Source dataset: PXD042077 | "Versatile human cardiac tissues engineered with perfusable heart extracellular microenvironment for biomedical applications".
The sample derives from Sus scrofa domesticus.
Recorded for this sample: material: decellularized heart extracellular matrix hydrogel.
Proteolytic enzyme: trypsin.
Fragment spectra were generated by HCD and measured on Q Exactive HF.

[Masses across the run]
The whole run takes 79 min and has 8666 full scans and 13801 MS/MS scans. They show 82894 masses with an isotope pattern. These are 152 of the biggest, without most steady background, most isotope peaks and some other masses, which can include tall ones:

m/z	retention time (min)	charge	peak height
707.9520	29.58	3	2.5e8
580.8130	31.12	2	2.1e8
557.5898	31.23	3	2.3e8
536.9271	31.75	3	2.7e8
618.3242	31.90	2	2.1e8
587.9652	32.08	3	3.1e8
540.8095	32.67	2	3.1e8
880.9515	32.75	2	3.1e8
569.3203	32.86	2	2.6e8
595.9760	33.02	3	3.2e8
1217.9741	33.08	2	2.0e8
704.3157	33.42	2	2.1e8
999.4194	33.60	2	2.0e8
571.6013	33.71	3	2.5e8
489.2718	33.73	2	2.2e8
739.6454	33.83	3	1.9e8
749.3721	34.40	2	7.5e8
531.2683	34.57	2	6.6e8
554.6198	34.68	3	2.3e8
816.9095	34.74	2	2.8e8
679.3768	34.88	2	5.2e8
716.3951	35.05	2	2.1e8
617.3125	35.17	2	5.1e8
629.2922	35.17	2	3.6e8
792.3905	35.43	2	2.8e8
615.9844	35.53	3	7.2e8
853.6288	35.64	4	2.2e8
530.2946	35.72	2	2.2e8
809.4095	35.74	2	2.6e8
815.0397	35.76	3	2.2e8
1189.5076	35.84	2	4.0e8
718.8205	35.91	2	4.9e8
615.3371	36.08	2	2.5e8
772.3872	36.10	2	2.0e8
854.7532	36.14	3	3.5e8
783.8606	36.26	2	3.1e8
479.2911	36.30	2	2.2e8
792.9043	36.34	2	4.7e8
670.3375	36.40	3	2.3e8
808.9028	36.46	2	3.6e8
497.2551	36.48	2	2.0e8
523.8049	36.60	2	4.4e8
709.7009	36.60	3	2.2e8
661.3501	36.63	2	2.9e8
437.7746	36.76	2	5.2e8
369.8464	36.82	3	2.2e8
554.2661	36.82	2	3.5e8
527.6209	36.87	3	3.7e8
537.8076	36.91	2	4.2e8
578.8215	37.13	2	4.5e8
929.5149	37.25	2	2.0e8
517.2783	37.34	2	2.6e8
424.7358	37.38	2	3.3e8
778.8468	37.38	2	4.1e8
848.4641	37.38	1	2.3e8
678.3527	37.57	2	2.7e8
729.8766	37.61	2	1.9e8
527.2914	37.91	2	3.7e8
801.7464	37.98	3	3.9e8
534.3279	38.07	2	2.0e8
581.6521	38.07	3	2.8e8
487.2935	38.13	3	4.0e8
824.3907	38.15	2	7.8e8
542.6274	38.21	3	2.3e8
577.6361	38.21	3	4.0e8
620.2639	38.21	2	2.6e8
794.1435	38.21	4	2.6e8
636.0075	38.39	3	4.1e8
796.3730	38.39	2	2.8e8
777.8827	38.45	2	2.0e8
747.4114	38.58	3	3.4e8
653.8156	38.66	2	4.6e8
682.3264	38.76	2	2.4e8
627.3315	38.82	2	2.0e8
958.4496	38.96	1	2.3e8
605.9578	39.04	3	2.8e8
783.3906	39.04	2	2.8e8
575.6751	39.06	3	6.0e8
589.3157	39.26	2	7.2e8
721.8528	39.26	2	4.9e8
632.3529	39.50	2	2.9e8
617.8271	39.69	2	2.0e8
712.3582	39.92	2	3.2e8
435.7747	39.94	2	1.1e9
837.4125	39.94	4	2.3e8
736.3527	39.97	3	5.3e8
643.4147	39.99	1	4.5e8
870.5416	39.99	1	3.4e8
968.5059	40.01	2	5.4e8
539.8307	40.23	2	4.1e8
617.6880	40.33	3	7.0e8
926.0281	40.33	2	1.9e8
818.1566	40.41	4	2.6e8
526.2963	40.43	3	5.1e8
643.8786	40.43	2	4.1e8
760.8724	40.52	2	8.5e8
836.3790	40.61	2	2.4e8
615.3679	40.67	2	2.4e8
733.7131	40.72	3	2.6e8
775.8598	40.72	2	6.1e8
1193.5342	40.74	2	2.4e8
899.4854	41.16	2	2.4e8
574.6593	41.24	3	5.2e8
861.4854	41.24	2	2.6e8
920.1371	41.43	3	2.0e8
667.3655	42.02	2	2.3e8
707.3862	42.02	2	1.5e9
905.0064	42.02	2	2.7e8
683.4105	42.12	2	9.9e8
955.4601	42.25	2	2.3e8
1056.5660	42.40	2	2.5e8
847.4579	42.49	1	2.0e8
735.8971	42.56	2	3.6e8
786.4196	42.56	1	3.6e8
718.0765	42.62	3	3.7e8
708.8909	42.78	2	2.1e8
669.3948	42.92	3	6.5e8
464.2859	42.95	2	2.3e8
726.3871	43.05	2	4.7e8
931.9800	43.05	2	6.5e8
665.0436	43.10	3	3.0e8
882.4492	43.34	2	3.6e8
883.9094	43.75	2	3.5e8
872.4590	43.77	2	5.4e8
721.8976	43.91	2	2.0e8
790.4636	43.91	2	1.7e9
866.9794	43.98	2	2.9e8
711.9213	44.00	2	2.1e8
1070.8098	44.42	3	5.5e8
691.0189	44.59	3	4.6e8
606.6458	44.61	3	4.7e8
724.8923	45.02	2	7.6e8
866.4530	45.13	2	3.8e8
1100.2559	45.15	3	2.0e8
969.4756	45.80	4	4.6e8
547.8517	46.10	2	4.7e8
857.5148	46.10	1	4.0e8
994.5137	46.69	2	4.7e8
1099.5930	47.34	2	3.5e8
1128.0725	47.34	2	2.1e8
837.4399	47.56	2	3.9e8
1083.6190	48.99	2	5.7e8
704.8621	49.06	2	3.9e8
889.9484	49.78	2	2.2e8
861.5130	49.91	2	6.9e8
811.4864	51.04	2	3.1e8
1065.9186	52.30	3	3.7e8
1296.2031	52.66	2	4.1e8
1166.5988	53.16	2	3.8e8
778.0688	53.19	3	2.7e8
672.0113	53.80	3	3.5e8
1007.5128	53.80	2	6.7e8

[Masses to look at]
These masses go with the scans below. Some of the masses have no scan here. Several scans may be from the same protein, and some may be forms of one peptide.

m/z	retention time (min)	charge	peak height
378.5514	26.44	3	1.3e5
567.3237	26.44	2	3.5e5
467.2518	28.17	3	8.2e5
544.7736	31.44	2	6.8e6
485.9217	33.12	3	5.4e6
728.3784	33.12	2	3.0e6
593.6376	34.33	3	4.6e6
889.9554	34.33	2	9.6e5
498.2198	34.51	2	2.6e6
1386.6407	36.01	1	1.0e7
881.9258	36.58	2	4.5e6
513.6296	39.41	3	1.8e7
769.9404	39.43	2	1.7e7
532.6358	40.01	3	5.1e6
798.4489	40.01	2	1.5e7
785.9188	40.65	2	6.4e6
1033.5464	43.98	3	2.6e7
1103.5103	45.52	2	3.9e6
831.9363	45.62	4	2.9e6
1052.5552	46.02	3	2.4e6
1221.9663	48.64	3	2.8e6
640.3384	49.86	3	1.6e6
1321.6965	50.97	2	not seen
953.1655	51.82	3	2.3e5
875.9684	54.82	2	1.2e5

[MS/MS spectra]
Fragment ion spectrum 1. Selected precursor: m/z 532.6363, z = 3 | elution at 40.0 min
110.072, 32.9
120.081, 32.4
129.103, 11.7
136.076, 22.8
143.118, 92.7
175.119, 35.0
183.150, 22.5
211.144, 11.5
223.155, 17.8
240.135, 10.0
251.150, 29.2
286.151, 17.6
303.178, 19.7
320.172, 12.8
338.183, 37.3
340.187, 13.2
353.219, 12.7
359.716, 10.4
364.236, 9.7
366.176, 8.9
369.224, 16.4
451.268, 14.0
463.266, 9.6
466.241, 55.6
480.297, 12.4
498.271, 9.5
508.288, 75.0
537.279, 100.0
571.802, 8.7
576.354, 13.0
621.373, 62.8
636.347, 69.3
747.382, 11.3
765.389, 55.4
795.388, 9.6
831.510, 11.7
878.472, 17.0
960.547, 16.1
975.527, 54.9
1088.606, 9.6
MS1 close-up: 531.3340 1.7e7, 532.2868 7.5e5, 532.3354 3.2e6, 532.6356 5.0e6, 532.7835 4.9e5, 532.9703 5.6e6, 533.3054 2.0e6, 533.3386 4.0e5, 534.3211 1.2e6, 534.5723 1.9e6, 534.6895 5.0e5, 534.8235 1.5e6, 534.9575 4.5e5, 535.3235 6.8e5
Sequence: (cam)-LSIHLPLEVAYQR - likely, 70%
Ion assignments:
110.072, 32.9 [H immonium]
120.081, 32.4 [?]
129.103, 11.7 [?]
136.076, 22.8 [Y immonium]
143.118, 92.7 [a1]
175.119, 35.0 [y1]
183.150, 22.5 [int(LP-CO)]
211.144, 11.5 [int(LP)]
223.155, 17.8 [int(IH-CO)]
240.135, 10.0 [b2-H2O]
251.150, 29.2 [int(IH)]
286.151, 17.6 [y2-NH3]
303.178, 19.7 [y2]
320.172, 12.8 [int(SIH-H2O)]
338.183, 37.3 [int(SIH)]
340.187, 13.2 [int(PLE)]
353.219, 12.7 [b3-H2O]
359.716, 10.4 [b6^2+]
364.236, 9.7 [int(IHL)]
366.176, 8.9 [?]
369.224, 16.4 [?]
451.268, 14.0 [int(SIHL)]
463.266, 9.6 [?]
466.241, 55.6 [y3]
480.297, 12.4 [?]
498.271, 9.5 [?]
508.288, 75.0 [b4]
537.279, 100.0 [y4]
571.802, 8.7 [?]
576.354, 13.0 [?]
621.373, 62.8 [b5]
636.347, 69.3 [y5]
747.382, 11.3 [y6-H2O]
765.389, 55.4 [y6]
795.388, 9.6 [?]
831.510, 11.7 [b7]
878.472, 17.0 [y7]
960.547, 16.1 [b8]
975.527, 54.9 [y8]
1088.606, 9.6 [y9]

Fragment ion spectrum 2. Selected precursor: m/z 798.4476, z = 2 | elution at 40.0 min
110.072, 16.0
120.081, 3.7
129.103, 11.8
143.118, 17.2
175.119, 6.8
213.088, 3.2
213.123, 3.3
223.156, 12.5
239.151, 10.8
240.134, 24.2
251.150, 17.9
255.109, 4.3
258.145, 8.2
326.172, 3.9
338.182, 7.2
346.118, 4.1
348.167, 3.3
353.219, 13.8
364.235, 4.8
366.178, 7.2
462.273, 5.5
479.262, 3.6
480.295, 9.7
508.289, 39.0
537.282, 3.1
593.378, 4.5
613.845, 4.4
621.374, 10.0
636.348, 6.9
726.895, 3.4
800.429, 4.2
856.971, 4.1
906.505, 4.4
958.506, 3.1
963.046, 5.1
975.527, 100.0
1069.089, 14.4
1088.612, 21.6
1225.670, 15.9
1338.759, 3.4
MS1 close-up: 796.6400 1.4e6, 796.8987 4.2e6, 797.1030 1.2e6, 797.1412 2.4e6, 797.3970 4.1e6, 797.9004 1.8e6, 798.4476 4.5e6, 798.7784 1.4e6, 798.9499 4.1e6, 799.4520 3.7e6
Sequence: (cam)-LSIHLPLEVAYQR - likely, 70%
Ion assignments:
110.072, 16.0 [H immonium]
120.081, 3.7 [?]
129.103, 11.8 [?]
143.118, 17.2 [a1]
175.119, 6.8 [y1]
213.088, 3.2 [?]
213.123, 3.3 [?]
223.156, 12.5 [int(IH-CO)]
239.151, 10.8 [?]
240.134, 24.2 [b2-H2O]
251.150, 17.9 [int(IH)]
255.109, 4.3 [?]
258.145, 8.2 [b2]
326.172, 3.9 [?]
338.182, 7.2 [int(SIH)]
346.118, 4.1 [?]
348.167, 3.3 [?]
353.219, 13.8 [b3-H2O]
364.235, 4.8 [int(IHL)]
366.178, 7.2 [?]
462.273, 5.5 [?]
479.262, 3.6 [y8-H2O^2+]
480.295, 9.7 [a4]
508.289, 39.0 [b4]
537.282, 3.1 [y4]
593.378, 4.5 [a5]
613.845, 4.4 [?]
621.374, 10.0 [b5]
636.348, 6.9 [y5]
726.895, 3.4 [?]
800.429, 4.2 [?]
856.971, 4.1 [?]
906.505, 4.4 [?]
958.506, 3.1 [y8-NH3]
963.046, 5.1 [?]
975.527, 100.0 [y8]
1069.089, 14.4 [?]
1088.612, 21.6 [y9]
1225.670, 15.9 [y10]
1338.759, 3.4 [y11]

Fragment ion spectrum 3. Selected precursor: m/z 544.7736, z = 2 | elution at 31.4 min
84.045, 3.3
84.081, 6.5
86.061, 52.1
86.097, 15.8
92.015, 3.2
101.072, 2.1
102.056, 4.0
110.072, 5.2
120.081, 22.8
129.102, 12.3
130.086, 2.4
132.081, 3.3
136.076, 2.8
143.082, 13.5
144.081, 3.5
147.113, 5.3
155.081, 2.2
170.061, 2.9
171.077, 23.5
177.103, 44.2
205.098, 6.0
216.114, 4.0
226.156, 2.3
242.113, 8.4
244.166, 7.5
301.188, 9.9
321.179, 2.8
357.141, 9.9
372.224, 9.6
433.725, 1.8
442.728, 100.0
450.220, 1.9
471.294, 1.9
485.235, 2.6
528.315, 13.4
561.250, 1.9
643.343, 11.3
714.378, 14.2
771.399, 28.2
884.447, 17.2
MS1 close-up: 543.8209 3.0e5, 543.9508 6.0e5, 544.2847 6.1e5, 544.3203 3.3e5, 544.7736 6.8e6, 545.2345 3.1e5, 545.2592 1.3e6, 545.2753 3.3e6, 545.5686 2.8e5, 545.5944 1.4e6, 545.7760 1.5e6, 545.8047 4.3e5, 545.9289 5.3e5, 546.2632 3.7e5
Sequence: no confident match

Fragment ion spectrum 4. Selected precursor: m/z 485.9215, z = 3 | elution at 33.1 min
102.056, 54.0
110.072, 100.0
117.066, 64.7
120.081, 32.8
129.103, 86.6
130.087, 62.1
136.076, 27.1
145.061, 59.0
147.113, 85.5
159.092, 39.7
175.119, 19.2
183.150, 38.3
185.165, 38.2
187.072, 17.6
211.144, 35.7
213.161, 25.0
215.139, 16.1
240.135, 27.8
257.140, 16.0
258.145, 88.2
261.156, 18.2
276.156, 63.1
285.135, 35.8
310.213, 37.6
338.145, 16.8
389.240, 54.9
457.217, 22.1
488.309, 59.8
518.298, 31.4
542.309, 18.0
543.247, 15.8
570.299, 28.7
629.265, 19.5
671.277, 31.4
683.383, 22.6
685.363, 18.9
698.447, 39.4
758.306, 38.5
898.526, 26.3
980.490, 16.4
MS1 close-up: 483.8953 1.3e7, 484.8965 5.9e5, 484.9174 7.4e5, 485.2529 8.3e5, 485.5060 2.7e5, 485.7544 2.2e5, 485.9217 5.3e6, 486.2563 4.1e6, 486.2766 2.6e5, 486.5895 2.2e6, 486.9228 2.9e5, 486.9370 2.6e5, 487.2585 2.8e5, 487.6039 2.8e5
Sequence: SGEFHAEPIVIEK - confident, 99%
Ion assignments:
102.056, 54.0 [E immonium]
110.072, 100.0 [H immonium]
117.066, 64.7 [a2]
120.081, 32.8 [F immonium]
129.103, 86.6 [y1-H2O]
130.087, 62.1 [y1-NH3]
136.076, 27.1 [?]
145.061, 59.0 [b2]
147.113, 85.5 [y1]
159.092, 39.7 [?]
175.119, 19.2 [?]
183.150, 38.3 [int(PI-CO)]
185.165, 38.2 [int(IV-CO)]
187.072, 17.6 [int(GE)]
211.144, 35.7 [int(PI)]
213.161, 25.0 [int(IV)]
215.139, 16.1 [?]
240.135, 27.8 [?]
257.140, 16.0 [int(FH-CO)]
258.145, 88.2 [y2-H2O]
261.156, 18.2 [?]
276.156, 63.1 [y2]
285.135, 35.8 [int(FH)]
310.213, 37.6 [int(PIV)]
338.145, 16.8 [int(HAE)]
389.240, 54.9 [y3]
457.217, 22.1 [?]
488.309, 59.8 [y4]
518.298, 31.4 [y9^2+]
542.309, 18.0 [?]
543.247, 15.8 [?]
570.299, 28.7 [?]
629.265, 19.5 [b6]
671.277, 31.4 [?]
683.383, 22.6 [?]
685.363, 18.9 [?]
698.447, 39.4 [y6]
758.306, 38.5 [b7]
898.526, 26.3 [y8]
980.490, 16.4 [?]

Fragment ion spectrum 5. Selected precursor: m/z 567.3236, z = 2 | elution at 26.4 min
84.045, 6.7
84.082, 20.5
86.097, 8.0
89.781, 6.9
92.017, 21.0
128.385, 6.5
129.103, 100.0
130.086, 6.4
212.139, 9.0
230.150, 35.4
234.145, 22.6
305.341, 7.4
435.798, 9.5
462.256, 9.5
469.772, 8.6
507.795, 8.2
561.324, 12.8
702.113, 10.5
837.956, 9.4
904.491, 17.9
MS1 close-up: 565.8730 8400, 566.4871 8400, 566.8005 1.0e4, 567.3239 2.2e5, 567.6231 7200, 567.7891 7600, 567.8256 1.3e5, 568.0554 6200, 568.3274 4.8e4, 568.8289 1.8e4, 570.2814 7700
Sequence: TKTEIVVESK - probable, 90%
Ion assignments:
84.045, 6.7 [E-H2O immonium]
84.082, 20.5 [K-NH3 immonium]
86.097, 8.0 [L/I immonium]
89.781, 6.9 [?]
92.017, 21.0 [?]
128.385, 6.5 [?]
129.103, 100.0 [y1-H2O]
130.086, 6.4 [y1-NH3]
212.139, 9.0 [b2-H2O]
230.150, 35.4 [b2]
234.145, 22.6 [y2]
305.341, 7.4 [?]
435.798, 9.5 [?]
462.256, 9.5 [y4]
469.772, 8.6 [?]
507.795, 8.2 [y9-H2O^2+]
561.324, 12.8 [y5]
702.113, 10.5 [?]
837.956, 9.4 [?]
904.491, 17.9 [y8]

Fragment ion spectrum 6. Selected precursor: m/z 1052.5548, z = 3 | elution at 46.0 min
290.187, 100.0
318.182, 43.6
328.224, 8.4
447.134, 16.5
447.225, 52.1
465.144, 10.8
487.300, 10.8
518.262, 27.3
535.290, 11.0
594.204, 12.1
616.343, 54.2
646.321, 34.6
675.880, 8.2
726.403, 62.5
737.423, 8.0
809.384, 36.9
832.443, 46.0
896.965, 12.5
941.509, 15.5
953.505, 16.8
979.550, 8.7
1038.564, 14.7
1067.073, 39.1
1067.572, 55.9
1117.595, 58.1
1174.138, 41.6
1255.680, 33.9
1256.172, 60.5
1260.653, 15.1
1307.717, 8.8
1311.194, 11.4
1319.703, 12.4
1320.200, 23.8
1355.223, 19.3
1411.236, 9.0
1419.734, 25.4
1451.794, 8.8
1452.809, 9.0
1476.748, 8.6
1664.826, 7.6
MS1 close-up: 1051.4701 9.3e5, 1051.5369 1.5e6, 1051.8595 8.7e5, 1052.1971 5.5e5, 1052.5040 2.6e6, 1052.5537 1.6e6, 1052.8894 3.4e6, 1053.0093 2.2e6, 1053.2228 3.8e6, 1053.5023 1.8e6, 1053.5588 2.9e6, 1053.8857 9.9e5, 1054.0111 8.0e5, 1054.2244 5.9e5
Sequence: (cam)-FLEAQYLTGGLIEPDTPGRVPLDEALQR - likely, 75%
Ion assignments:
290.187, 100.0 [a2]
318.182, 43.6 [b2]
328.224, 8.4 [?]
447.134, 16.5 [?]
447.225, 52.1 [b3]
465.144, 10.8 [?]
487.300, 10.8 [y4]
518.262, 27.3 [b4]
535.290, 11.0 [?]
594.204, 12.1 [?]
616.343, 54.2 [y5]
646.321, 34.6 [b5]
675.880, 8.2 [y12^2+]
726.403, 62.5 [y13^2+]
737.423, 8.0 [?]
809.384, 36.9 [b6]
832.443, 46.0 [y15^2+]
896.965, 12.5 [y16^2+]
941.509, 15.5 [y8]
953.505, 16.8 [y17^2+]
979.550, 8.7 [?]
1038.564, 14.7 [y19^2+]
1067.073, 39.1 [y20^2+]
1067.572, 55.9 [y20^2+ isotope]
1117.595, 58.1 [y21^2+]
1174.138, 41.6 [y22^2+]
1255.680, 33.9 [y23^2+]
1256.172, 60.5 [y23^2+ isotope]
1260.653, 15.1 [?]
1307.717, 8.8 [?]
1311.194, 11.4 [y24-NH3^2+]
1319.703, 12.4 [y24^2+]
1320.200, 23.8 [y24^2+ isotope]
1355.223, 19.3 [y25^2+]
1411.236, 9.0 [y26-NH3^2+]
1419.734, 25.4 [y26^2+]
1451.794, 8.8 [y13]
1452.809, 9.0 [y13 isotope]
1476.748, 8.6 [?]
1664.826, 7.6 [?]

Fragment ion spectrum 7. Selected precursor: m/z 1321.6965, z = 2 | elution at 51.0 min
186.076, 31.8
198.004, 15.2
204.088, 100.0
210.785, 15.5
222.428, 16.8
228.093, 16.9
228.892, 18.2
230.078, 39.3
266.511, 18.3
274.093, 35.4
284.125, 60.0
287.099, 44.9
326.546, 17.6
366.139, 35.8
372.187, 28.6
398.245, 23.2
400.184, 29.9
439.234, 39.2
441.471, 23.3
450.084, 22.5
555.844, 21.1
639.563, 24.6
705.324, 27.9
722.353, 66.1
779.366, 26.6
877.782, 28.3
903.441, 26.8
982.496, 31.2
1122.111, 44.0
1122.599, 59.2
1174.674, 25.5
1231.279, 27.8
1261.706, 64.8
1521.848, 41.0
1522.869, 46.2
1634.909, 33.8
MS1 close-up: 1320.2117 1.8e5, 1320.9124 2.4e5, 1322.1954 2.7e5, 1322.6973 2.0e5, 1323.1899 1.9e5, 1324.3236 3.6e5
Sequence: (cam)-DGGIPADPNNIFLSTGASDAIVTVLK - unlikely, 35%
Ion assignments:
186.076, 31.8 [?]
198.004, 15.2 [?]
204.088, 100.0 [?]
210.785, 15.5 [?]
222.428, 16.8 [?]
228.093, 16.9 [?]
228.892, 18.2 [?]
230.078, 39.3 [b2]
266.511, 18.3 [?]
274.093, 35.4 [?]
284.125, 60.0 [int(PAD)]
287.099, 44.9 [b3]
326.546, 17.6 [?]
366.139, 35.8 [?]
372.187, 28.6 [a4]
398.245, 23.2 [?]
400.184, 29.9 [b4]
439.234, 39.2 [int(PNNI)]
441.471, 23.3 [?]
450.084, 22.5 [?]
555.844, 21.1 [?]
639.563, 24.6 [?]
705.324, 27.9 [?]
722.353, 66.1 [?]
779.366, 26.6 [?]
877.782, 28.3 [?]
903.441, 26.8 [?]
982.496, 31.2 [?]
1122.111, 44.0 [y22^2+]
1122.599, 59.2 [?]
1174.674, 25.5 [y12]
1231.279, 27.8 [?]
1261.706, 64.8 [y13]
1521.848, 41.0 [y15]
1522.869, 46.2 [?]
1634.909, 33.8 [?]

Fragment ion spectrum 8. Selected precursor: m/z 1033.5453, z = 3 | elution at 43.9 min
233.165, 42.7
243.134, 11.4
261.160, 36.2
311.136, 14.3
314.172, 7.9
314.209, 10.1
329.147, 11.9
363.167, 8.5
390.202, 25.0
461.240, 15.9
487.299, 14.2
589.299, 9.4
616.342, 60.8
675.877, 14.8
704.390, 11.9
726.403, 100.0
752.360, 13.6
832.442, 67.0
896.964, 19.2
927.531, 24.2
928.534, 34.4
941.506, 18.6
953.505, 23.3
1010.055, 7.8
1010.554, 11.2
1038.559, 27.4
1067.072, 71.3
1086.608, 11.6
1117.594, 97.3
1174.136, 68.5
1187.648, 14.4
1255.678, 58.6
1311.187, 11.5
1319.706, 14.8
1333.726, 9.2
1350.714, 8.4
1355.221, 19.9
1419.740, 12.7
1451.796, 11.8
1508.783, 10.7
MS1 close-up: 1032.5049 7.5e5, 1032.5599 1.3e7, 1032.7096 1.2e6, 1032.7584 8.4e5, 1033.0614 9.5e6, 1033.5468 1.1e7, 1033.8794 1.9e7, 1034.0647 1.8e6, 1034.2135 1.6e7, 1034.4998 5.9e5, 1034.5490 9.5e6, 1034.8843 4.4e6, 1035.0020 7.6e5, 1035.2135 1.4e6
Sequence: FLEAQYLTGGLIEPDTPGRVPLDEALQR - confident, 99%
Ion assignments:
233.165, 42.7 [a2]
243.134, 11.4 [int(LE)]
261.160, 36.2 [b2]
311.136, 14.3 [int(EAQ-H2O)]
314.172, 7.9 [int(LEA)]
314.209, 10.1 [?]
329.147, 11.9 [int(EAQ)]
363.167, 8.5 [int(AQY)]
390.202, 25.0 [b3]
461.240, 15.9 [b4]
487.299, 14.2 [y4]
589.299, 9.4 [b5]
616.342, 60.8 [y5]
675.877, 14.8 [y12^2+]
704.390, 11.9 [?]
726.403, 100.0 [y13^2+]
752.360, 13.6 [b6]
832.442, 67.0 [y15^2+]
896.964, 19.2 [y16^2+]
927.531, 24.2 [?]
928.534, 34.4 [?]
941.506, 18.6 [y8]
953.505, 23.3 [y17^2+]
1010.055, 7.8 [y18^2+]
1010.554, 11.2 [y18^2+ isotope]
1038.559, 27.4 [y19^2+]
1067.072, 71.3 [y20^2+]
1086.608, 11.6 [?]
1117.594, 97.3 [y21^2+]
1174.136, 68.5 [y22^2+]
1187.648, 14.4 [?]
1255.678, 58.6 [y23^2+]
1311.187, 11.5 [y24-NH3^2+]
1319.706, 14.8 [y24^2+]
1333.726, 9.2 [y12-NH3]
1350.714, 8.4 [?]
1355.221, 19.9 [y25^2+]
1419.740, 12.7 [y26^2+]
1451.796, 11.8 [y13]
1508.783, 10.7 [?]

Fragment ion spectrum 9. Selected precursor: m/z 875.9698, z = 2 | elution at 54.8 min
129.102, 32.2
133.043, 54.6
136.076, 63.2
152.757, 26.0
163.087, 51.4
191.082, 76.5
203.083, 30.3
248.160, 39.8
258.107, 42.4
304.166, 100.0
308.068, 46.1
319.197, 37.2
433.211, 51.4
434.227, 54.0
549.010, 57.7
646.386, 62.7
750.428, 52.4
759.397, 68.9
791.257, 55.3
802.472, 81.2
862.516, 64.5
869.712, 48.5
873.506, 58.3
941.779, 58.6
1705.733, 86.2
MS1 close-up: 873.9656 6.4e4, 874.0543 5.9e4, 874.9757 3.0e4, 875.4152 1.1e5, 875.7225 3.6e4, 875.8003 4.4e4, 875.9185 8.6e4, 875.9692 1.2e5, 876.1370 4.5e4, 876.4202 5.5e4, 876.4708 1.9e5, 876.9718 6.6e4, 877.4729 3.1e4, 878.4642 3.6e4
Sequence: (carb)-FLEGTSSIAGVLVDATK - probable, 90%
Ion assignments:
129.102, 32.2 [y1-H2O]
133.043, 54.6 [?]
136.076, 63.2 [?]
152.757, 26.0 [?]
163.087, 51.4 [a1]
191.082, 76.5 [b1]
203.083, 30.3 [?]
248.160, 39.8 [y2]
258.107, 42.4 [?]
304.166, 100.0 [b2]
308.068, 46.1 [?]
319.197, 37.2 [y3]
433.211, 51.4 [b3]
434.227, 54.0 [y4]
549.010, 57.7 [?]
646.386, 62.7 [y6]
750.428, 52.4 [?]
759.397, 68.9 [?]
791.257, 55.3 [?]
802.472, 81.2 [y8]
862.516, 64.5 [?]
869.712, 48.5 [?]
873.506, 58.3 [y9]
941.779, 58.6 [?]
1705.733, 86.2 [?]

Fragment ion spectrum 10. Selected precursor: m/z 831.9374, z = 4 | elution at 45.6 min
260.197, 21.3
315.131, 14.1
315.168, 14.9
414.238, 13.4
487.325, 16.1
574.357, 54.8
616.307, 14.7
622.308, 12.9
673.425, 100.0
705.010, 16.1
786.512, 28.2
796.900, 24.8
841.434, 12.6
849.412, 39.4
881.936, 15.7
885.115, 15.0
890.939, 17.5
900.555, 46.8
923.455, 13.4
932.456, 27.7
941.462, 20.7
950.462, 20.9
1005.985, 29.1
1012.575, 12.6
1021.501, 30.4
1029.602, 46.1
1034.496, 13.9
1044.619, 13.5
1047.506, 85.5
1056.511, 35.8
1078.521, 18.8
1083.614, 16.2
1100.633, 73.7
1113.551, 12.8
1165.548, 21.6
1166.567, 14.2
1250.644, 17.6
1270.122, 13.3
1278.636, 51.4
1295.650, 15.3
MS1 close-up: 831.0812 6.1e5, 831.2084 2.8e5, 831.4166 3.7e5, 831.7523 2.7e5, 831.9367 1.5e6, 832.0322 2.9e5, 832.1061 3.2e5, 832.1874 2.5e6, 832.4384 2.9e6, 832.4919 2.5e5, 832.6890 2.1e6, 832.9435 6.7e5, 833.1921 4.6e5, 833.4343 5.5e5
Sequence: FRLETSDTAGSLKADSTTETIAENIVSNILK - confident, 99%
Ion assignments:
260.197, 21.3 [y2]
315.131, 14.1 [int(AEN)]
315.168, 14.9 [int(KAD)]
414.238, 13.4 [int(NIVS)]
487.325, 16.1 [y4]
574.357, 54.8 [y5]
616.307, 14.7 [?]
622.308, 12.9 [?]
673.425, 100.0 [y6]
705.010, 16.1 [?]
786.512, 28.2 [y7]
796.900, 24.8 [b15^2+]
841.434, 12.6 [?]
849.412, 39.4 [b7]
881.936, 15.7 [b17-H2O^2+]
885.115, 15.0 [?]
890.939, 17.5 [b17^2+]
900.555, 46.8 [y8]
923.455, 13.4 [?]
932.456, 27.7 [b8-H2O]
941.462, 20.7 [b18^2+]
950.462, 20.9 [b8]
1005.985, 29.1 [b19^2+]
1012.575, 12.6 [y9-NH3]
1021.501, 30.4 [b9]
1029.602, 46.1 [y9]
1034.496, 13.9 [?]
1044.619, 13.5 [?]
1047.506, 85.5 [b20-H2O^2+]
1056.511, 35.8 [b20^2+]
1078.521, 18.8 [b10]
1083.614, 16.2 [y10-NH3]
1100.633, 73.7 [y10]
1113.551, 12.8 [?]
1165.548, 21.6 [b11]
1166.567, 14.2 [?]
1250.644, 17.6 [a12]
1270.122, 13.3 [b24^2+]
1278.636, 51.4 [b12]
1295.650, 15.3 [?]

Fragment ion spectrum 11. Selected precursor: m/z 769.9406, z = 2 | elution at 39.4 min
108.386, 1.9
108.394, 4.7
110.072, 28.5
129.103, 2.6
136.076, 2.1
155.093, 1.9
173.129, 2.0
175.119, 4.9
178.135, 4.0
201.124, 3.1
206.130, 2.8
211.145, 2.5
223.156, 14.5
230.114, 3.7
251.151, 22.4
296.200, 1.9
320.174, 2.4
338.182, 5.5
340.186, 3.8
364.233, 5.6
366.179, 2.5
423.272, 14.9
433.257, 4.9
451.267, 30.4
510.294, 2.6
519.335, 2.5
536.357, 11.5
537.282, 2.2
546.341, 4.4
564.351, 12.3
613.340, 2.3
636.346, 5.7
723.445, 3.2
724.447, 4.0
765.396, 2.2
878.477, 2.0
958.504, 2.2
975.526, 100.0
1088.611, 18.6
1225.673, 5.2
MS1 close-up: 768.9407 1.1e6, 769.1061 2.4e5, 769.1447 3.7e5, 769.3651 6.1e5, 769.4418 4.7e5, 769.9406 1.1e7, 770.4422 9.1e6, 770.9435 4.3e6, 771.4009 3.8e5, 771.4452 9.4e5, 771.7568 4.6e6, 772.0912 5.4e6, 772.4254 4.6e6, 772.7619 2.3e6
Sequence: LSIHLPLEVAYQR - confident, 98%
Ion assignments:
108.386, 1.9 [?]
108.394, 4.7 [?]
110.072, 28.5 [H immonium]
129.103, 2.6 [?]
136.076, 2.1 [Y immonium]
155.093, 1.9 [?]
173.129, 2.0 [a2]
175.119, 4.9 [y1]
178.135, 4.0 [?]
201.124, 3.1 [b2]
206.130, 2.8 [?]
211.145, 2.5 [int(LP)]
223.156, 14.5 [int(IH-CO)]
230.114, 3.7 [?]
251.151, 22.4 [int(IH)]
296.200, 1.9 [b3-H2O]
320.174, 2.4 [int(SIH-H2O)]
338.182, 5.5 [int(SIH)]
340.186, 3.8 [int(PLE)]
364.233, 5.6 [int(IHL)]
366.179, 2.5 [?]
423.272, 14.9 [a4]
433.257, 4.9 [b4-H2O]
451.267, 30.4 [b4]
510.294, 2.6 [int(PLEVA)]
519.335, 2.5 [?]
536.357, 11.5 [a5]
537.282, 2.2 [y4]
546.341, 4.4 [b5-H2O]
564.351, 12.3 [b5]
613.340, 2.3 [y10^2+]
636.346, 5.7 [y5]
723.445, 3.2 [?]
724.447, 4.0 [?]
765.396, 2.2 [y6]
878.477, 2.0 [y7]
958.504, 2.2 [y8-NH3]
975.526, 100.0 [y8]
1088.611, 18.6 [y9]
1225.673, 5.2 [y10]

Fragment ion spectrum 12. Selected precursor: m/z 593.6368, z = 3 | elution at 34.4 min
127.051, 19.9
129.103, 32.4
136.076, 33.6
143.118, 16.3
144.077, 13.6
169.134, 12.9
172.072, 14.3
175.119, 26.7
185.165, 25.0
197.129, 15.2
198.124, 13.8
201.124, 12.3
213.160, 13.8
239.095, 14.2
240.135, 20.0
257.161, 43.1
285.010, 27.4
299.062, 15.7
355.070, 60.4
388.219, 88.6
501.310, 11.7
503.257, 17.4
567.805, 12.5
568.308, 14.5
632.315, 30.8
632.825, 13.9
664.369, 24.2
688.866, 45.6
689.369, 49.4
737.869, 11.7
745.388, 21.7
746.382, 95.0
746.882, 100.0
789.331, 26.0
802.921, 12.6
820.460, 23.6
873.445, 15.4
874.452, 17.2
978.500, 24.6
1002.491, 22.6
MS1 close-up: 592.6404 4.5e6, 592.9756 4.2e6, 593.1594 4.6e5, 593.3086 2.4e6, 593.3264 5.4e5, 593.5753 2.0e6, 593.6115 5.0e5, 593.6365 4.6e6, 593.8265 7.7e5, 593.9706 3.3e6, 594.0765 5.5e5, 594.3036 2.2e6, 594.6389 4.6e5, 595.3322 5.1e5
Sequence: YLHGTGC(cam)VAGVYLPGSK - probable, 90%
Ion assignments:
127.051, 19.9 [?]
129.103, 32.4 [y1-H2O]
136.076, 33.6 [Y immonium]
143.118, 16.3 [?]
144.077, 13.6 [?]
169.134, 12.9 [?]
172.072, 14.3 [?]
175.119, 26.7 [?]
185.165, 25.0 [?]
197.129, 15.2 [?]
198.124, 13.8 [?]
201.124, 12.3 [?]
213.160, 13.8 [?]
239.095, 14.2 [?]
240.135, 20.0 [?]
257.161, 43.1 [?]
285.010, 27.4 [?]
299.062, 15.7 [?]
355.070, 60.4 [?]
388.219, 88.6 [y4]
501.310, 11.7 [y5]
503.257, 17.4 [?]
567.805, 12.5 [?]
568.308, 14.5 [?]
632.315, 30.8 [?]
632.825, 13.9 [?]
664.369, 24.2 [y6]
688.866, 45.6 [?]
689.369, 49.4 [?]
737.869, 11.7 [?]
745.388, 21.7 [?]
746.382, 95.0 [?]
746.882, 100.0 [?]
789.331, 26.0 [b7]
802.921, 12.6 [?]
820.460, 23.6 [y8]
873.445, 15.4 [?]
874.452, 17.2 [y9-NH3]
978.500, 24.6 [?]
1002.491, 22.6 [?]

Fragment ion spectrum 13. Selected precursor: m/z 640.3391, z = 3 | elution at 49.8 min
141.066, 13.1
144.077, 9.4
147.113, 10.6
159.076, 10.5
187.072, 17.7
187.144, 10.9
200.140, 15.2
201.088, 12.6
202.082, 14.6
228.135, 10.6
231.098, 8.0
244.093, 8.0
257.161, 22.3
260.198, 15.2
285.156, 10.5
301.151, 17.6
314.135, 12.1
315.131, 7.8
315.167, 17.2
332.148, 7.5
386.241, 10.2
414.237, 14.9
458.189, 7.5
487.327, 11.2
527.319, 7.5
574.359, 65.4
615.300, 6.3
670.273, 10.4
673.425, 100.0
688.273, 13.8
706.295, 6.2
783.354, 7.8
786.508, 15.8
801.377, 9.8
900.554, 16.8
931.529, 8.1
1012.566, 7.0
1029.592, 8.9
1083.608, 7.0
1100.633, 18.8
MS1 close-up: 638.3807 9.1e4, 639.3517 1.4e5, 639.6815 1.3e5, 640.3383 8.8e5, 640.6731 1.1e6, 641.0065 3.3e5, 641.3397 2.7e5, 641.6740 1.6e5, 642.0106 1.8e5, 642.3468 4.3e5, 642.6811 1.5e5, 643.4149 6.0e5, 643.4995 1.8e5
Relative to scan 10, this peptide measures about 1405.73 Da lighter. Shared peaks include scan 10's y2, y4, y5, y6, y7, y8, y9 and y10.
Sequence: ADSTTETIAENIVSNILK - confident, 99%
Ion assignments:
141.066, 13.1 [?]
144.077, 9.4 [?]
147.113, 10.6 [y1]
159.076, 10.5 [a2]
187.072, 17.7 [b2]
187.144, 10.9 [y3^2+]
200.140, 15.2 [int(NI-CO)]
201.088, 12.6 [int(AE)]
202.082, 14.6 [int(SN)]
228.135, 10.6 [int(NI)]
231.098, 8.0 [int(TE)]
244.093, 8.0 [int(EN)]
257.161, 22.3 [?]
260.198, 15.2 [y2]
285.156, 10.5 [?]
301.151, 17.6 [int(VSN)]
314.135, 12.1 [int(TTE-H2O)]
315.131, 7.8 [int(AEN)]
315.167, 17.2 [int(SNI)]
332.148, 7.5 [int(TTE)]
386.241, 10.2 [?]
414.237, 14.9 [int(NIVS)]
458.189, 7.5 [b5-H2O]
487.327, 11.2 [y4]
527.319, 7.5 [?]
574.359, 65.4 [y5]
615.300, 6.3 [?]
670.273, 10.4 [?]
673.425, 100.0 [y6]
688.273, 13.8 [b7-H2O]
706.295, 6.2 [b7]
783.354, 7.8 [?]
786.508, 15.8 [y7]
801.377, 9.8 [?]
900.554, 16.8 [y8]
931.529, 8.1 [?]
1012.566, 7.0 [y9-NH3]
1029.592, 8.9 [y9]
1083.608, 7.0 [y10-NH3]
1100.633, 18.8 [y10]

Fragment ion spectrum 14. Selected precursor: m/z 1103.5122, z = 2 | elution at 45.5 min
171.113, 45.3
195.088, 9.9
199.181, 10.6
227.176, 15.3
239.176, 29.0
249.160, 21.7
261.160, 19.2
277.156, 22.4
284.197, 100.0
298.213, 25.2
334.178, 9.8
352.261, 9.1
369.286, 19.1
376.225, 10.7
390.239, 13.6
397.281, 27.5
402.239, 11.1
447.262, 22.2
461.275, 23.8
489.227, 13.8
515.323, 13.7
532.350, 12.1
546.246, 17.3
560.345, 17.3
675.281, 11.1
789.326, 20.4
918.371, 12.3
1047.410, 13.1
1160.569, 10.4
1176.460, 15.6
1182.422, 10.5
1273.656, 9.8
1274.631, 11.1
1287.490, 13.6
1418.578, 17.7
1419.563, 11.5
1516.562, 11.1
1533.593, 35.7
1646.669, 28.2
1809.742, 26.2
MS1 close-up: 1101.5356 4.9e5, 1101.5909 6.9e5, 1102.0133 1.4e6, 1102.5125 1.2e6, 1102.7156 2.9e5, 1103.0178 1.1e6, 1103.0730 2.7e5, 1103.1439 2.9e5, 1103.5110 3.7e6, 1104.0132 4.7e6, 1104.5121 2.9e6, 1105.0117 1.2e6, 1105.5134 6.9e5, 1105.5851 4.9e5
Sequence: VALLYLDNQEEENEGHWF - confident, 99%
Ion assignments:
171.113, 45.3 [b2]
195.088, 9.9 [int(GH)]
199.181, 10.6 [int(LL-CO)]
227.176, 15.3 [int(LL)]
239.176, 29.0 [?]
249.160, 21.7 [int(LY-CO)]
261.160, 19.2 [?]
277.156, 22.4 [int(LY)]
284.197, 100.0 [b3]
298.213, 25.2 [int(ALL)]
334.178, 9.8 [?]
352.261, 9.1 [?]
369.286, 19.1 [a4]
376.225, 10.7 [?]
390.239, 13.6 [int(LLY)]
397.281, 27.5 [b4]
402.239, 11.1 [?]
447.262, 22.2 [?]
461.275, 23.8 [int(ALLY)]
489.227, 13.8 [y3]
515.323, 13.7 [?]
532.350, 12.1 [a5]
546.246, 17.3 [y4]
560.345, 17.3 [b5]
675.281, 11.1 [y5]
789.326, 20.4 [y6]
918.371, 12.3 [y7]
1047.410, 13.1 [y8]
1160.569, 10.4 [?]
1176.460, 15.6 [y9]
1182.422, 10.5 [?]
1273.656, 9.8 [?]
1274.631, 11.1 [?]
1287.490, 13.6 [y10-NH3]
1418.578, 17.7 [y11]
1419.563, 11.5 [?]
1516.562, 11.1 [y12-NH3]
1533.593, 35.7 [y12]
1646.669, 28.2 [y13]
1809.742, 26.2 [y14]

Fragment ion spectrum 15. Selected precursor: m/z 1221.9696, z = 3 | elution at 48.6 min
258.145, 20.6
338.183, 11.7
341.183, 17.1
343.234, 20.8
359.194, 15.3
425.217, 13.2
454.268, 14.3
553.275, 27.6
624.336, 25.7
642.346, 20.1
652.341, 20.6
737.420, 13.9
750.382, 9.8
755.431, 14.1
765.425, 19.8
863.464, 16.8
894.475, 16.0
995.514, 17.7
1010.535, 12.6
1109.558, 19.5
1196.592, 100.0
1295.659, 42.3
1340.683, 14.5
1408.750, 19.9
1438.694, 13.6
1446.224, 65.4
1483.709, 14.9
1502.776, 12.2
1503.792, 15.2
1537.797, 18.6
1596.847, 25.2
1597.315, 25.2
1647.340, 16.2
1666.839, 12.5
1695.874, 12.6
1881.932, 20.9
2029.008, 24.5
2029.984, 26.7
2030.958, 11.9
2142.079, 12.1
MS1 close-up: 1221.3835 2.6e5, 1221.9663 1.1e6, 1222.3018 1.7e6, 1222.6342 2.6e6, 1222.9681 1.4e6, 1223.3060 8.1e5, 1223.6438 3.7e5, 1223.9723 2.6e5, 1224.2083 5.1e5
Sequence: LSGLTSTLPDTVLSHLFSQEELVSNTELVQSYR - confident, 99%
Ion assignments:
258.145, 20.6 [b3]
338.183, 11.7 [y2]
341.183, 17.1 [?]
343.234, 20.8 [?]
359.194, 15.3 [int(SGLT)]
425.217, 13.2 [y3]
454.268, 14.3 [b5-H2O]
553.275, 27.6 [y4]
624.336, 25.7 [?]
642.346, 20.1 [b7-H2O]
652.341, 20.6 [y5]
737.420, 13.9 [?]
750.382, 9.8 [?]
755.431, 14.1 [b8-H2O]
765.425, 19.8 [y6]
863.464, 16.8 [?]
894.475, 16.0 [y7]
995.514, 17.7 [y8]
1010.535, 12.6 [?]
1109.558, 19.5 [y9]
1196.592, 100.0 [y10]
1295.659, 42.3 [y11]
1340.683, 14.5 [?]
1408.750, 19.9 [y12]
1438.694, 13.6 [?]
1446.224, 65.4 [y25^2+]
1483.709, 14.9 [?]
1502.776, 12.2 [y26^2+]
1503.792, 15.2 [?]
1537.797, 18.6 [y13]
1596.847, 25.2 [?]
1597.315, 25.2 [?]
1647.340, 16.2 [y29^2+]
1666.839, 12.5 [y14]
1695.874, 12.6 [?]
1881.932, 20.9 [y16]
2029.008, 24.5 [y17]
2029.984, 26.7 [?]
2030.958, 11.9 [?]
2142.079, 12.1 [y18]

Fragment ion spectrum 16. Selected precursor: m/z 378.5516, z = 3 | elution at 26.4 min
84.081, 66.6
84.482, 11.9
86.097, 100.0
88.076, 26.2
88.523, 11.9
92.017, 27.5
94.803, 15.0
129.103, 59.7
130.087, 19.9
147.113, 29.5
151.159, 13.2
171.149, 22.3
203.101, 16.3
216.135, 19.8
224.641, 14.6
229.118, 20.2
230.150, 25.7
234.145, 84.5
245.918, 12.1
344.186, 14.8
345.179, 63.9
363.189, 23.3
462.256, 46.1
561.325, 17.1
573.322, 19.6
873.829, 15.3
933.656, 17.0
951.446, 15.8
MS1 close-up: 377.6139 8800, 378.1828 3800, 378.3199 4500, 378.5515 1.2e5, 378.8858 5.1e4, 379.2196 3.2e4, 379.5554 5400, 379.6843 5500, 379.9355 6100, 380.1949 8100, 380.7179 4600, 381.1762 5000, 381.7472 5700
The same neutral mass as scan 5, at another charge and at about the same time. The peaks in common include scan 5's b2, y2, y4 and y5.
Sequence: TKTEIVVESK - confident, 99%
Ion assignments:
84.081, 66.6 [K-NH3 immonium]
84.482, 11.9 [?]
86.097, 100.0 [L/I immonium]
88.076, 26.2 [?]
88.523, 11.9 [?]
92.017, 27.5 [?]
94.803, 15.0 [?]
129.103, 59.7 [y1-H2O]
130.087, 19.9 [y1-NH3]
147.113, 29.5 [y1]
151.159, 13.2 [?]
171.149, 22.3 [?]
203.101, 16.3 [?]
216.135, 19.8 [y2-H2O]
224.641, 14.6 [?]
229.118, 20.2 [int(VE)]
230.150, 25.7 [b2]
234.145, 84.5 [y2]
245.918, 12.1 [?]
344.186, 14.8 [?]
345.179, 63.9 [y3-H2O]
363.189, 23.3 [y3]
462.256, 46.1 [y4]
561.325, 17.1 [y5]
573.322, 19.6 [b5]
873.829, 15.3 [?]
933.656, 17.0 [?]
951.446, 15.8 [?]

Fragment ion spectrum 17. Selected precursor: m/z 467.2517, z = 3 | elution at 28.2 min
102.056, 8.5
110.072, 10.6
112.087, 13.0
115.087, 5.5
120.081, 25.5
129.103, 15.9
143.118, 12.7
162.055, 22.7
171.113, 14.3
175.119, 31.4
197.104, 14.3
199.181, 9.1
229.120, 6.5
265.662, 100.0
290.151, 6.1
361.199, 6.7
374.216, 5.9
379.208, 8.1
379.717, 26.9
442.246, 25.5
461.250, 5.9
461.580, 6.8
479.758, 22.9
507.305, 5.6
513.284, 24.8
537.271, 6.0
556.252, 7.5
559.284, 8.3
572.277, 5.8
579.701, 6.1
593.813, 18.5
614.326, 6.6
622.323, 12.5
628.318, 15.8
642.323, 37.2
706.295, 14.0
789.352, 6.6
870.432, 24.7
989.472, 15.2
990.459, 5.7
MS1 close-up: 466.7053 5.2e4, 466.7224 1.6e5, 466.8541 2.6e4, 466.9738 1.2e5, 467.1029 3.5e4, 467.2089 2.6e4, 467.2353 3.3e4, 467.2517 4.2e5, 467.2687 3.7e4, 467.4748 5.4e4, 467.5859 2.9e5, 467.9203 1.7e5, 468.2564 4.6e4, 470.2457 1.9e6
Sequence: GRLDAELDAQRR - confident, 99%
Ion assignments:
102.056, 8.5 [E immonium]
110.072, 10.6 [?]
112.087, 13.0 [R-NH3 immonium]
115.087, 5.5 [?]
120.081, 25.5 [?]
129.103, 15.9 [?]
143.118, 12.7 [?]
162.055, 22.7 [?]
171.113, 14.3 [?]
175.119, 31.4 [y1]
197.104, 14.3 [b2-NH3]
199.181, 9.1 [?]
229.120, 6.5 [int(LD)]
265.662, 100.0 [y4^2+]
290.151, 6.1 [?]
361.199, 6.7 [?]
374.216, 5.9 [?]
379.208, 8.1 [?]
379.717, 26.9 [y6^2+]
442.246, 25.5 [b4]
461.250, 5.9 [prec-H2O^3+]
461.580, 6.8 [prec-NH3^3+]
479.758, 22.9 [y8^2+]
507.305, 5.6 [?]
513.284, 24.8 [b5]
537.271, 6.0 [y9^2+]
556.252, 7.5 [?]
559.284, 8.3 [?]
572.277, 5.8 [?]
579.701, 6.1 [?]
593.813, 18.5 [y10^2+]
614.326, 6.6 [a6]
622.323, 12.5 [?]
628.318, 15.8 [y5-NH3]
642.323, 37.2 [b6]
706.295, 14.0 [?]
789.352, 6.6 [?]
870.432, 24.7 [b8]
989.472, 15.2 [?]
990.459, 5.7 [?]

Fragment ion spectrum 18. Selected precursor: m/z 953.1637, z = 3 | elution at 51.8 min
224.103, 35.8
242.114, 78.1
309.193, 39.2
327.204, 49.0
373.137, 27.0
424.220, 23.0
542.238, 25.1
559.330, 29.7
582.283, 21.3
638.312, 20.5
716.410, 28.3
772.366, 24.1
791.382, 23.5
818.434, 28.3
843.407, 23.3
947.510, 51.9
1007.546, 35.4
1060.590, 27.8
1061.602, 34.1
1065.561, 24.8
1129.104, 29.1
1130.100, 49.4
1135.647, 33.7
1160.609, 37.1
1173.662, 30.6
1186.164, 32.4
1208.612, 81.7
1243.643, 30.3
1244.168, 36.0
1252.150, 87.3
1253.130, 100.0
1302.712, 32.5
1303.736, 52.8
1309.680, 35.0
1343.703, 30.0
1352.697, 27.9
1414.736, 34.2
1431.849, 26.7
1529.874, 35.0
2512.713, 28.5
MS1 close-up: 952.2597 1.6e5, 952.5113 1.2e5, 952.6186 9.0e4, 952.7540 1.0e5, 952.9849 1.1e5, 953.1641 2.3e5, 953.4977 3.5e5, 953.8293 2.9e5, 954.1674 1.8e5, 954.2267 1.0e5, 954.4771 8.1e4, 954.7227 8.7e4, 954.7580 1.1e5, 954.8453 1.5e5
Sequence: GPSLSGTEDGAQEVVKEILEDVVTSAVK - probable, 90%
Ion assignments:
224.103, 35.8 [b3-H2O]
242.114, 78.1 [b3]
309.193, 39.2 [?]
327.204, 49.0 [?]
373.137, 27.0 [int(EDGA)]
424.220, 23.0 [b5-H2O]
542.238, 25.1 [?]
559.330, 29.7 [?]
582.283, 21.3 [b7-H2O]
638.312, 20.5 [?]
716.410, 28.3 [?]
772.366, 24.1 [?]
791.382, 23.5 [?]
818.434, 28.3 [?]
843.407, 23.3 [?]
947.510, 51.9 [y9]
1007.546, 35.4 [y19^2+]
1060.590, 27.8 [y10]
1061.602, 34.1 [y10 isotope]
1065.561, 24.8 [?]
1129.104, 29.1 [?]
1130.100, 49.4 [?]
1135.647, 33.7 [?]
1160.609, 37.1 [?]
1173.662, 30.6 [y11]
1186.164, 32.4 [?]
1208.612, 81.7 [y23^2+]
1243.643, 30.3 [y24-NH3^2+]
1244.168, 36.0 [?]
1252.150, 87.3 [y24^2+]
1253.130, 100.0 [?]
1302.712, 32.5 [y12]
1303.736, 52.8 [?]
1309.680, 35.0 [?]
1343.703, 30.0 [y26-NH3^2+]
1352.697, 27.9 [?]
1414.736, 34.2 [?]
1431.849, 26.7 [?]
1529.874, 35.0 [y14]
2512.713, 28.5 [?]

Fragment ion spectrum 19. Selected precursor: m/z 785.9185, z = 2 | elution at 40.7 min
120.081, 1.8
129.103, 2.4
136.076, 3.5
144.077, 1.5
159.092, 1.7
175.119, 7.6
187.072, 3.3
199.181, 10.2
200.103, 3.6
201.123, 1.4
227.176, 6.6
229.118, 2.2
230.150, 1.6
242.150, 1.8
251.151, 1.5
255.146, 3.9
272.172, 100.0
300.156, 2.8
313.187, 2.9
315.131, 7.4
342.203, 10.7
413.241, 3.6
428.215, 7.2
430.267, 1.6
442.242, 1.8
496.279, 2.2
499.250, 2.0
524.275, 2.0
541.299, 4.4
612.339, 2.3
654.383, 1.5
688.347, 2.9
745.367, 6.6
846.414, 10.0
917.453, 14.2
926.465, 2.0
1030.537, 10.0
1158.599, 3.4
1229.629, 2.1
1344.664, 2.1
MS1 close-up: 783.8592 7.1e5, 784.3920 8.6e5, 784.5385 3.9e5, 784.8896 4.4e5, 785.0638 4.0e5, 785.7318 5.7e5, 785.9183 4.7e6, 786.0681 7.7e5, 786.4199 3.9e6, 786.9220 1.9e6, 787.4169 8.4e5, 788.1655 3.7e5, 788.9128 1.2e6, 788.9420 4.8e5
Sequence: LLDAQLATGGIMDPR - confident, 99%
Ion assignments:
120.081, 1.8 [?]
129.103, 2.4 [?]
136.076, 3.5 [?]
144.077, 1.5 [?]
159.092, 1.7 [?]
175.119, 7.6 [y1]
187.072, 3.3 [int(DA)]
199.181, 10.2 [a2]
200.103, 3.6 [int(AQ)]
201.123, 1.4 [int(LD-CO)]
227.176, 6.6 [b2]
229.118, 2.2 [int(LD)]
230.150, 1.6 [?]
242.150, 1.8 [int(QL)]
251.151, 1.5 [?]
255.146, 3.9 [y2-NH3]
272.172, 100.0 [y2]
300.156, 2.8 [int(LDA)]
313.187, 2.9 [int(AQL)]
315.131, 7.4 [int(DAQ)]
342.203, 10.7 [b3]
413.241, 3.6 [b4]
428.215, 7.2 [int(LDAQ)]
430.267, 1.6 [?]
442.242, 1.8 [?]
496.279, 2.2 [?]
499.250, 2.0 [?]
524.275, 2.0 [b5-NH3]
541.299, 4.4 [b5]
612.339, 2.3 [?]
654.383, 1.5 [b6]
688.347, 2.9 [y6]
745.367, 6.6 [y7]
846.414, 10.0 [y8]
917.453, 14.2 [y9]
926.465, 2.0 [?]
1030.537, 10.0 [y10]
1158.599, 3.4 [y11]
1229.629, 2.1 [y12]
1344.664, 2.1 [y13]

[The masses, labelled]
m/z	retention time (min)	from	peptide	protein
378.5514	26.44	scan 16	TKTEIVVESK	IF rod domain-containing protein (A0A8D1IC22)
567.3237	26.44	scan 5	TKTEIVVESK	IF rod domain-containing protein (A0A8D1IC22)
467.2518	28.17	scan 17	GRLDAELDAQRR	IF rod domain-containing protein (A0A8D1IC22)
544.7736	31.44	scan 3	unknown	-
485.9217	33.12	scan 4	SGEFHAEPIVIEK	IF rod domain-containing protein (A0A8D1IC22)
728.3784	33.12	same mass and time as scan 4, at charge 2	SGEFHAEPIVIEK	IF rod domain-containing protein (A0A8D1IC22)
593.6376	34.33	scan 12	YLHGTGC(cam)VAGVYLPGSK	Plectin (A0A480MMV1)
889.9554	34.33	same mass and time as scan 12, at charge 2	YLHGTGC(cam)VAGVYLPGSK	Plectin (A0A480MMV1)
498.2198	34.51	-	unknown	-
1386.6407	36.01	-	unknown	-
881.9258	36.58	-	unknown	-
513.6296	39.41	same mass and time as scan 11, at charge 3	LSIHLPLEVAYQR	Plectin (A0A480MMV1)
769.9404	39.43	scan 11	LSIHLPLEVAYQR	Plectin (A0A480MMV1)
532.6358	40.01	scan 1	(cam)-LSIHLPLEVAYQR (uncertain)	Plectin (A0A480MMV1), if the peptide is right
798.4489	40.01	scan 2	(cam)-LSIHLPLEVAYQR (uncertain)	Plectin (A0A480MMV1), if the peptide is right
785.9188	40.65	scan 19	LLDAQLATGGIMDPR	Plectin (A0A480MMV1)
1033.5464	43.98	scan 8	FLEAQYLTGGLIEPDTPGRVPLDEALQR	Plectin (A0A480MMV1)
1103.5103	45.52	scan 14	VALLYLDNQEEENEGHWF	IF rod domain-containing protein (A0A8D1IC22)
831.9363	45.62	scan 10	FRLETSDTAGSLKADSTTETIAENIVSNILK	IF rod domain-containing protein (A0A8D1IC22)
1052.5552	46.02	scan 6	(cam)-FLEAQYLTGGLIEPDTPGRVPLDEALQR (uncertain)	Plectin (A0A480MMV1), if the peptide is right
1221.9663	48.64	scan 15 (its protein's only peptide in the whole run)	LSGLTSTLPDTVLSHLFSQEELVSNTELVQSYR	Protein NDRG2 (A0A480V2G3) (rests on one peptide)
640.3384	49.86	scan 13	ADSTTETIAENIVSNILK	IF rod domain-containing protein (A0A8D1IC22)
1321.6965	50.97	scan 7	(cam)-DGGIPADPNNIFLSTGASDAIVTVLK (only a guess)	PPP1R16A, if the peptide is right
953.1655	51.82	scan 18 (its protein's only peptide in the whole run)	GPSLSGTEDGAQEVVKEILEDVVTSAVK	ARFGEF2 (rests on one peptide)
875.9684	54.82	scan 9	(carb)-FLEGTSSIAGVLVDATK	Plectin (A0A480MMV1)

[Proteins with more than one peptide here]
- Scans 4, 5, 10, 13, 14, 16 and 17: 6 peptides of IF rod domain-containing protein (A0A8D1IC22). These scans cover residues 107-118, 608-638, 672-681, 905-917 and 1544-1561 of its 1561 residues.
- Scans 8, 9, 11, 12 and 19: 5 peptides of Plectin (A0A480MMV1). These scans cover residues 3696-3712, 3810-3837, 3939-3955 and 4398-4425 of its 4558 residues. Scans 1, 2 and 6 may belong here too.